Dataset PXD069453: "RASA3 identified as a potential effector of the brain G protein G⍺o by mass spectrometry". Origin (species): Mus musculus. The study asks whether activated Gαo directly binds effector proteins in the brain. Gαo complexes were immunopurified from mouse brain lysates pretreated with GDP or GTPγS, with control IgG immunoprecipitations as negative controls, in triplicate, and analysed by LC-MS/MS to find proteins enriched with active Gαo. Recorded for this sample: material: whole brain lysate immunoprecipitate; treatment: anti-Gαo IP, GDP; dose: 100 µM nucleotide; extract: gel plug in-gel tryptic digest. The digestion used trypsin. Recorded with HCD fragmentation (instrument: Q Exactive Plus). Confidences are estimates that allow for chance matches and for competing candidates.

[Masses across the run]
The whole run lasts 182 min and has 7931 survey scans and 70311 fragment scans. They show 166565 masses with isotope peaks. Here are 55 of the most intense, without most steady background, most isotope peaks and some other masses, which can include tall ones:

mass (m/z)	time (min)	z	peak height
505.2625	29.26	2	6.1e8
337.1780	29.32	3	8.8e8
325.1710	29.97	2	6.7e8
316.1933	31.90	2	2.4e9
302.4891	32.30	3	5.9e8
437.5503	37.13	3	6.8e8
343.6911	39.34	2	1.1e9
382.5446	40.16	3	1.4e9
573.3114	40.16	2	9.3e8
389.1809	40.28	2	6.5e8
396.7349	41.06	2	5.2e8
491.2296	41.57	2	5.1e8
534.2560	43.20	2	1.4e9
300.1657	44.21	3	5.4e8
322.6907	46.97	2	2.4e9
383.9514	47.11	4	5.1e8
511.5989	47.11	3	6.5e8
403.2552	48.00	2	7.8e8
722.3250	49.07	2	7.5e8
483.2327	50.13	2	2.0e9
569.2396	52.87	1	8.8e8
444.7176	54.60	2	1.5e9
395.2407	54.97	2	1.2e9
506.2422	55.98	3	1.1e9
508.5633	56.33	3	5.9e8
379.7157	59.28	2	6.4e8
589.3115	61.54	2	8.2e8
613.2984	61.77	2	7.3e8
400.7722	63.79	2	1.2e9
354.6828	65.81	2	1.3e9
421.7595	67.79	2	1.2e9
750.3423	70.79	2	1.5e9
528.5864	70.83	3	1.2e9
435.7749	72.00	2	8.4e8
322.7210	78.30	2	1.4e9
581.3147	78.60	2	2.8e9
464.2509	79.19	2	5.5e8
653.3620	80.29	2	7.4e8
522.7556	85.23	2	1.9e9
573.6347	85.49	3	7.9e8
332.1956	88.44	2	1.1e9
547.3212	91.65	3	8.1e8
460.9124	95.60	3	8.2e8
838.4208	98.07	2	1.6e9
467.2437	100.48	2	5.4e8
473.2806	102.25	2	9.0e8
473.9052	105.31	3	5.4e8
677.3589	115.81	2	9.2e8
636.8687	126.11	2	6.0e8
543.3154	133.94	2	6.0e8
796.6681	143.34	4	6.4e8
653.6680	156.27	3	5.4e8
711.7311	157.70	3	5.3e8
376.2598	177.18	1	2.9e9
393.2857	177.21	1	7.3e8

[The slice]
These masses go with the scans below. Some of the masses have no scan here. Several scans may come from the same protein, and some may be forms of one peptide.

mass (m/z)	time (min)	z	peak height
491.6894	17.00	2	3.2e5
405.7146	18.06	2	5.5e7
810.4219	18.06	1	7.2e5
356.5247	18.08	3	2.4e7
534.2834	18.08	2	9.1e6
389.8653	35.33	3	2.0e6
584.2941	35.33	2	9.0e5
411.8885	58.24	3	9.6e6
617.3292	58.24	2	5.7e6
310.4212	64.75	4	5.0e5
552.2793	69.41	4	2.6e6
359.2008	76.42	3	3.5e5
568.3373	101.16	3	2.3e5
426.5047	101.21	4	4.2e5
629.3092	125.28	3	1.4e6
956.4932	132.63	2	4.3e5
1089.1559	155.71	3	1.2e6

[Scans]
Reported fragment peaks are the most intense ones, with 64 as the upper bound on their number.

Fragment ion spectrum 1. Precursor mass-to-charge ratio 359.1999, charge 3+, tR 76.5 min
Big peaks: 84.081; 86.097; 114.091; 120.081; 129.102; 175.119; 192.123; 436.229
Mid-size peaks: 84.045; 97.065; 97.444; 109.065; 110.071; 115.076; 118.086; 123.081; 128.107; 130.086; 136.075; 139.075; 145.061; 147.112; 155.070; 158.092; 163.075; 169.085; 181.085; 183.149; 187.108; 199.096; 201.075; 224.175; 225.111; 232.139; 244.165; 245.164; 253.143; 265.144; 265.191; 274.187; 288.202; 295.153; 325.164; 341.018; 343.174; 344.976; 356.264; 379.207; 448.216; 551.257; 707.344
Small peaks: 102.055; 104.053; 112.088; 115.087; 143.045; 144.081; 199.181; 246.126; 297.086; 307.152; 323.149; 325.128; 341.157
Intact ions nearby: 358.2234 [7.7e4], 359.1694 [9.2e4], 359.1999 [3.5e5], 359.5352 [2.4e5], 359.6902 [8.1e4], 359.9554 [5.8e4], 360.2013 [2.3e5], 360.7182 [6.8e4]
Putative IDs: unidentified

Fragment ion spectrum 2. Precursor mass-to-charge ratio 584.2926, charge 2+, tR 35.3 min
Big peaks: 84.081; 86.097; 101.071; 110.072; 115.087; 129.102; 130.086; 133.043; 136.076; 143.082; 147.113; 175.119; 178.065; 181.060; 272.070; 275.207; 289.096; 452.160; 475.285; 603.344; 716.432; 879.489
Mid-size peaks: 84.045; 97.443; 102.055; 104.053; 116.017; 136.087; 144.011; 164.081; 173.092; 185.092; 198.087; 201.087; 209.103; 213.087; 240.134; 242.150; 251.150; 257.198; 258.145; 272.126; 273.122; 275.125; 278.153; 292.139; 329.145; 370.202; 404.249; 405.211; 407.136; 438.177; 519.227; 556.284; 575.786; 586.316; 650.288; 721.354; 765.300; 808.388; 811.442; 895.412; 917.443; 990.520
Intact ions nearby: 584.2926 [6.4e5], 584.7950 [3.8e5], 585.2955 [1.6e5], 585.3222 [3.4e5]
Putative IDs:
#1 C[+57.0215]QYLQAEKK [99%]
Source protein: Myosin-9 (Myh9, Q8VDD5)
Annotated peaks: 129.102 (y1-H2O) | 289.096 (b2) | 879.489 (y7) | 147.113 (y1) | 716.432 (y6) | 84.081 (imm. K-NH3) | 133.043 (a1) | 275.207 (y2) | 136.076 (imm. Y) | 130.086 (y1-NH3) | 603.344 (y5) | 86.097 (imm. L/I) | 452.160 (b3) | 101.071 (imm. Q) | 475.285 (y4) | 272.070 (b2-NH3) | 240.134 (internal EK-H2O) | 102.055 (imm. E) | 258.145 (internal EK) | 586.316 (y5-NH3) | 201.087 (internal AE) | 84.045 (imm. E-H2O) | 257.198 (y2-H2O) | 329.145 (internal QAE) | 242.150 (internal LQ) | 405.211 (internal QYL) | 575.786 (precursor-NH3(2+)) | 173.092 (internal AE-CO) | 990.520 (y8-NH3) | 404.249 (y3)

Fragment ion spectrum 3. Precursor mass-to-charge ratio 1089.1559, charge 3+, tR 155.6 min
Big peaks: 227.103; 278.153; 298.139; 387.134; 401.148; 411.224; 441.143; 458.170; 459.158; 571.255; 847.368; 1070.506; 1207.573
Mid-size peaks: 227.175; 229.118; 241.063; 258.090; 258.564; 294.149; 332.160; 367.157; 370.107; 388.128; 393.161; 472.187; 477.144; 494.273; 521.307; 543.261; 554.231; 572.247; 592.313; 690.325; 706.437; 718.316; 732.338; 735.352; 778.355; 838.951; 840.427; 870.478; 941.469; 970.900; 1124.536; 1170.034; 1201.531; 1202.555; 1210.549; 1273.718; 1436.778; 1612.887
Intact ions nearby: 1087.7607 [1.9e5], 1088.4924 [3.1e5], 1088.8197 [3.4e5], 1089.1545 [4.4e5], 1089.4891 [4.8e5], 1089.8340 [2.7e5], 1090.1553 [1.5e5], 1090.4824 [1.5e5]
Putative IDs: unknown

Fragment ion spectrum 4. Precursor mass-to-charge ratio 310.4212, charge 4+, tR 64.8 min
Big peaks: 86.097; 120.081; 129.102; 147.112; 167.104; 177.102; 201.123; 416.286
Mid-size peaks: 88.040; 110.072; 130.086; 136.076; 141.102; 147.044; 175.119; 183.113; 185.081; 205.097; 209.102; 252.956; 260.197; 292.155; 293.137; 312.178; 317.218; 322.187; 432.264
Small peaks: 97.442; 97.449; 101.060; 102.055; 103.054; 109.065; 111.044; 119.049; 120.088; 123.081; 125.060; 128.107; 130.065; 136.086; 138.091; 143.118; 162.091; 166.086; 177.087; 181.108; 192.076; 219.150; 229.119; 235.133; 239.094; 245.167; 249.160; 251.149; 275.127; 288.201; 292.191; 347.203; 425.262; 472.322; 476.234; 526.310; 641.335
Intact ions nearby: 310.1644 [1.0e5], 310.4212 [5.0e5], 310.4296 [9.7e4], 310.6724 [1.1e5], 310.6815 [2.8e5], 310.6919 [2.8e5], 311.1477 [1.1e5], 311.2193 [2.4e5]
Putative IDs:
#1 LAHLYDTLHR [99%]
Source protein: Dedicator of cytokinesis protein 9 (Dock9, Q8BIK4)
Annotated peaks: 86.097 (imm. L/I) | 175.119 (y1) | 312.178 (y2) | 136.076 (imm. Y) | 110.072 (imm. H) | 322.187 (b3) | 88.040 (imm. D) | 641.335 (y5) | 425.262 (y3) | 526.310 (y4)

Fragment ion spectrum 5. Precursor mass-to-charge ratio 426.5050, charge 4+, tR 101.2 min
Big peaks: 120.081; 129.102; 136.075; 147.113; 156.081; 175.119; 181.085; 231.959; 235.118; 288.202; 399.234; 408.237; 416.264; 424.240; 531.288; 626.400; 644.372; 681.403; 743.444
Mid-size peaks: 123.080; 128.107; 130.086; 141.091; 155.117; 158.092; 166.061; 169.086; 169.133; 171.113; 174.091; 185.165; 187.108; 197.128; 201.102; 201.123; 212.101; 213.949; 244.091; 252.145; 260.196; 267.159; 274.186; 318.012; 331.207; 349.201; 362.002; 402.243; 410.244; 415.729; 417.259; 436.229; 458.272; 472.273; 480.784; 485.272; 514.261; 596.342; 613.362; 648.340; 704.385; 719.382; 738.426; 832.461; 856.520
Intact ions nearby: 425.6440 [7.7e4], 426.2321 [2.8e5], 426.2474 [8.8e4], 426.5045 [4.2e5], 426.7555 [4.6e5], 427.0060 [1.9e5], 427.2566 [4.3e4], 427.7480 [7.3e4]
Putative IDs:
#1 KAGKLDPHLVLDQLR [99%]
Source protein: Myosin-9 (Myh9, Q8VDD5)
Annotated peaks: 644.372 (y5) | 120.081 (b3-H2O(2+)) | 175.119 (y1) | 531.288 (y4) | 416.264 (y3) | 235.118 (internal PH) | 399.234 (y3-NH3) | 288.202 (y2) | 743.444 (y6) | 424.240 (b8(2+)) | 856.520 (y7) | 415.729 (b8-NH3(2+)) | 613.362 (b6) | 472.273 (b9-NH3(2+)) | 158.092 (y1-NH3) | 480.784 (b9(2+)) | 244.091 (internal DQ) | 514.261 (y4-NH3) | 596.342 (b6-NH3)

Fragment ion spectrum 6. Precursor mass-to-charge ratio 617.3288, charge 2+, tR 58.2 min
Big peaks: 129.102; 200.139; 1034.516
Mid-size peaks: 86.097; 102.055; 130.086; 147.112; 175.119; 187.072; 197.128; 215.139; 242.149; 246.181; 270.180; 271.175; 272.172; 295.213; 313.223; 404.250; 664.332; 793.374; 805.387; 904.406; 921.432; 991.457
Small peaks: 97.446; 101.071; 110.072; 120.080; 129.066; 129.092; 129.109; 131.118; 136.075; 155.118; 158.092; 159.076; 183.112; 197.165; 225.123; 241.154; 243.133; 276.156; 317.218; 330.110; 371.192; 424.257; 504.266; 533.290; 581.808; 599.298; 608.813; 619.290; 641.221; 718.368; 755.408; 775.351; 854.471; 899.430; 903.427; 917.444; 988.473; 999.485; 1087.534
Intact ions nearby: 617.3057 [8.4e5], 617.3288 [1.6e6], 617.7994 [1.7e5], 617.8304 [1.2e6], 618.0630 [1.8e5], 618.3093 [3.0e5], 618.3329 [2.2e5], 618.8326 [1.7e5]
Putative IDs:
#1 AKLQEMESAVK [99%]
Source protein: Myosin-9 (Myh9, Q8VDD5)
Annotated peaks: 129.102 (y1-H2O) | 1034.516 (y9) | 200.139 (b2) | 86.097 (imm. L/I) | 921.432 (y8) | 147.112 (y1) | 793.374 (y7) | 130.086 (y1-NH3) | 404.250 (y4) | 313.223 (b3) | 664.332 (y6) | 904.406 (y8-NH3) | 295.213 (b3-H2O) | 246.181 (y2) | 102.055 (imm. E) | 242.149 (internal LQ) | 988.473 (b9) | 533.290 (y5) | 183.112 (b2-NH3) | 917.444 (b8) | 903.427 (y8-H2O) | 101.071 (imm. Q) | 581.808 (y10(2+)) | 371.192 (internal LQE) | 1087.534 (b10) | 317.218 (y3) | 424.257 (b4-NH3) | 899.430 (b8-H2O) | 608.813 (precursor-NH3(2+)) | 159.076 (internal SA)

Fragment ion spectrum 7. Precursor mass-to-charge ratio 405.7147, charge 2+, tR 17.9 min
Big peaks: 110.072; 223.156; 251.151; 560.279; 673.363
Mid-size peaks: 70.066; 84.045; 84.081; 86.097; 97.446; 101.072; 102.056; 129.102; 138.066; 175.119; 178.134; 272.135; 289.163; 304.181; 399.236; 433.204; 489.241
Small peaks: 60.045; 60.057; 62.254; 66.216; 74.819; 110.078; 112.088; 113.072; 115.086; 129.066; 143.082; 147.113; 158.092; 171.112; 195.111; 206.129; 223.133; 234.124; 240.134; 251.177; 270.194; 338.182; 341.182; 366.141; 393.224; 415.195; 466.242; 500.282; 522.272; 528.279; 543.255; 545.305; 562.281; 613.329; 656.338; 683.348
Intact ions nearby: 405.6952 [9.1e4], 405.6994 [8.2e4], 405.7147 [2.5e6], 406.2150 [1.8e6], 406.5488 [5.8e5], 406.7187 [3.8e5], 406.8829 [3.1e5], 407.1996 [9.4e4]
Putative IDs:
#1 HLAAENR [99%]
Source protein: Myosin-9 (Myh9, Q8VDD5)
Annotated peaks: 110.072 (imm. H) | 560.279 (y5) | 223.156 (a2) | 251.151 (b2) | 673.363 (y6) | 175.119 (y1) | 289.163 (y2) | 84.045 (imm. E-H2O) | 489.241 (y4) | 304.181 (b3-H2O) | 102.056 (imm. E) | 86.097 (imm. L/I) | 272.135 (y2-NH3) | 112.088 (imm. R-NH3) | 158.092 (y1-NH3) | 656.338 (y6-NH3) | 543.255 (y5-NH3) | 393.224 (b4) | 522.272 (b5) | 143.082 (internal AA) | 115.086 (internal AA-CO)

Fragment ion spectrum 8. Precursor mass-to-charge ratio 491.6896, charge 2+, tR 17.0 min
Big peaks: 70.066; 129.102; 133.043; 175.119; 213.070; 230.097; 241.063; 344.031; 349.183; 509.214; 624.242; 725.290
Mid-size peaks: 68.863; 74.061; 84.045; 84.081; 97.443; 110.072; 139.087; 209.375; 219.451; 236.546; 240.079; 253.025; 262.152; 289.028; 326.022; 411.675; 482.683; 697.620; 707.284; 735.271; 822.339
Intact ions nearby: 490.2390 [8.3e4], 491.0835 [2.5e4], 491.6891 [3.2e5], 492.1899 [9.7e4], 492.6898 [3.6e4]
Putative IDs:
#1 C[+57.0215]PTDC[+57.0215]SSR [99%]
Source protein: Tenascin-R (Tnr, Q8BYI9)
Annotated peaks: 725.290 (y6) | 70.066 (imm. P) | 133.043 (a1) | 509.214 (y4) | 624.242 (y5) | 175.119 (y1) | 230.097 (a2) | 349.183 (y3) | 822.339 (y7) | 411.675 (y7(2+)) | 262.152 (y2) | 74.061 (imm. T) | 482.683 (precursor-H2O(2+)) | 240.079 (b2-H2O) | 707.284 (y6-H2O)

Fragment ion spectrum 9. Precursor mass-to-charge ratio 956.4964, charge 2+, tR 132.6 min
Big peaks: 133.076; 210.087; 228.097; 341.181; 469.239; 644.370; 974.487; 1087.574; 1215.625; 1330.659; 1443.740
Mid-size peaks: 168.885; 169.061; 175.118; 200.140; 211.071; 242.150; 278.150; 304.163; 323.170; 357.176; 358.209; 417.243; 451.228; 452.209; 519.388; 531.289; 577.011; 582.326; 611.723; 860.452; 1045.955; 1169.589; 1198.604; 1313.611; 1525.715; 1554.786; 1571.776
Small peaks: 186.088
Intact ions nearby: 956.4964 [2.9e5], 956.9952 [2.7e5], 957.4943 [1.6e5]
Putative IDs:
#1 [+42.0106]-ANLQIDQINTDLNLER [80%]
Source protein: Myosin-9 (Myh9, Q8VDD5), if the peptide is right
Annotated peaks: 1330.659 (y11) | 228.097 (b2) | 974.487 (y8) | 1443.740 (y12) | 210.087 (b2-H2O) | 469.239 (b4) | 644.370 (y5) | 341.181 (b3) | 1215.625 (y10) | 1087.574 (y9) | 242.150 (internal LQ) | 1313.611 (y11-NH3) | 175.118 (y1) | 531.289 (y4) | 1198.604 (y10-NH3) | 582.326 (b5) | 357.176 (internal QID) | 451.228 (b4-H2O) | 323.170 (b3-H2O) | 860.452 (y7) | 304.163 (y2) | 1554.786 (y13-NH3) | 1571.776 (y13) | 452.209 (b4-NH3) | 417.243 (y3) | 211.071 (b2-NH3)

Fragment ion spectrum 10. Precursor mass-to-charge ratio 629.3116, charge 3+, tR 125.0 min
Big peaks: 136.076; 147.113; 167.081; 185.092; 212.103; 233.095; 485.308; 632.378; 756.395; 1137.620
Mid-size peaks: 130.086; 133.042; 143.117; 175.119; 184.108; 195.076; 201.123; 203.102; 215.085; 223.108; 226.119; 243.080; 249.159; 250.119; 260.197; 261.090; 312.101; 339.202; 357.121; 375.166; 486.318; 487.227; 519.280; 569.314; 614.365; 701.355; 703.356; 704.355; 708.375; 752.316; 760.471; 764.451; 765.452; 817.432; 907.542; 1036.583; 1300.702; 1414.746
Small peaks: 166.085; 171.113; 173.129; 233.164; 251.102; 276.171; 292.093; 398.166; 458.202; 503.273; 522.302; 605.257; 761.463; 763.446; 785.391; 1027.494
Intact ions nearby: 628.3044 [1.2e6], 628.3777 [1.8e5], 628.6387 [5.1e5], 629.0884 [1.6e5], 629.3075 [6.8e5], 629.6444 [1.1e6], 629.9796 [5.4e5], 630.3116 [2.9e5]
Putative IDs:
#1 EMNPNYTEFKFPQIK [99%]
Source protein: Glycogen synthase kinase-3 beta (Gsk3b, Q9WV60) (or a close relative)
Annotated peaks: 485.308 (y4) | 212.103 (internal NP) | 233.095 (a2) | 136.076 (imm. Y) | 632.378 (y5) | 147.113 (y1) | 756.395 (y12(2+)) | 1137.620 (y9) | 357.121 (b3-H2O) | 907.542 (y7) | 226.119 (internal PQ) | 243.080 (b2-H2O) | 1036.583 (y8) | 260.197 (y2) | 261.090 (b2) | 130.086 (y1-NH3) | 760.471 (y6) | 375.166 (internal PNY) | 1300.702 (y10) | 339.202 (internal PQI) | 184.108 (internal NP-CO) | 569.314 (y9(2+)) | 1414.746 (y11) | 276.171 (internal FK) | 605.257 (internal PNYTE)

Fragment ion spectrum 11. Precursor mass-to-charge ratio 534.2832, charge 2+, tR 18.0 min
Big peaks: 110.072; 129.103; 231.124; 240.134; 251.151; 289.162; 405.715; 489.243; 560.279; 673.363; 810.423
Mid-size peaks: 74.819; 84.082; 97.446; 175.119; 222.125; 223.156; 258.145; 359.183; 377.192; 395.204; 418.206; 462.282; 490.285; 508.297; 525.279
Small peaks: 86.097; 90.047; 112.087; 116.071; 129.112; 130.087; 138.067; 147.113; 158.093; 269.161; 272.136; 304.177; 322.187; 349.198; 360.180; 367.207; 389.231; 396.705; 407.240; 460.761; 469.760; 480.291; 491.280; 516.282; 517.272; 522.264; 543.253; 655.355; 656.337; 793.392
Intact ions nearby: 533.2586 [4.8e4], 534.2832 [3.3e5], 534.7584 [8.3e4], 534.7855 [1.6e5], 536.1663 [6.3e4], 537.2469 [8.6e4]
Relative to scan 7, the neutral mass is about 257.14 Da heavier. The peaks in common include scan 7's y1, y2, y4, y5 and y6.
Putative IDs:
#1 EKHLAAENR [99%]
Source protein: Myosin-9 (Myh9, Q8VDD5)
Annotated peaks: 560.279 (y5) | 673.363 (y6) | 110.072 (imm. H) | 810.423 (y7) | 251.151 (internal HL) | 240.134 (b2-H2O) | 405.715 (y7(2+)) | 289.162 (y2) | 489.243 (y4) | 223.156 (internal HL-CO) | 377.192 (b3-H2O) | 175.119 (y1) | 525.279 (precursor-H2O(2+)) | 84.082 (imm. K-NH3) | 258.145 (b2) | 418.206 (y3) | 395.204 (b3) | 112.087 (imm. R-NH3) | 656.337 (y6-NH3) | 272.136 (y2-NH3) | 322.187 (internal HLA) | 793.392 (y7-NH3) | 469.760 (y8(2+)) | 129.112 (imm. R) | 158.093 (y1-NH3) | 543.253 (y5-NH3) | 396.705 (y7-H2O(2+)) | 367.207 (a3) | 460.761 (y8-H2O(2+)) | 655.355 (y6-H2O) | 86.097 (imm. L/I)

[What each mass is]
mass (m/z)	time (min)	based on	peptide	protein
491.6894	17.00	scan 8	C[+57.0215]PTDC[+57.0215]SSR	Tnr
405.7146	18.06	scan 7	HLAAENR	Myh9
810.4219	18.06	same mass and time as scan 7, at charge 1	HLAAENR	Myh9
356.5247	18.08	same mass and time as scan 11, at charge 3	EKHLAAENR	Myh9
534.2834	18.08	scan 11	EKHLAAENR	Myh9
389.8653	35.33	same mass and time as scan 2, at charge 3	C[+57.0215]QYLQAEKK	Myh9
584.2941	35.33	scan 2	C[+57.0215]QYLQAEKK	Myh9
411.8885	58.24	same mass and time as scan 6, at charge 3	AKLQEMESAVK	Myh9
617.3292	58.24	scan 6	AKLQEMESAVK	Myh9
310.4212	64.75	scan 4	LAHLYDTLHR	Dock9
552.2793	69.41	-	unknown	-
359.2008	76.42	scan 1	unknown	-
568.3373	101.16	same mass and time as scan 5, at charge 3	KAGKLDPHLVLDQLR	Myh9
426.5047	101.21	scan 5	KAGKLDPHLVLDQLR	Myh9
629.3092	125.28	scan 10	EMNPNYTEFKFPQIK	Gsk3b (or a close relative)
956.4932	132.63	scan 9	[+42.0106]-ANLQIDQINTDLNLER (uncertain)	Myh9, if the peptide is right
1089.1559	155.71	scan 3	unknown	-

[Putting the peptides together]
- Scans 2, 5, 6, 7 and 11: 5 peptides of Myosin-9 (Myh9, Q8VDD5). These scans cover residues 679-693, 859-867, 931-939 and 1792-1802 of its 1960 residues. Scan 9 may belong here too.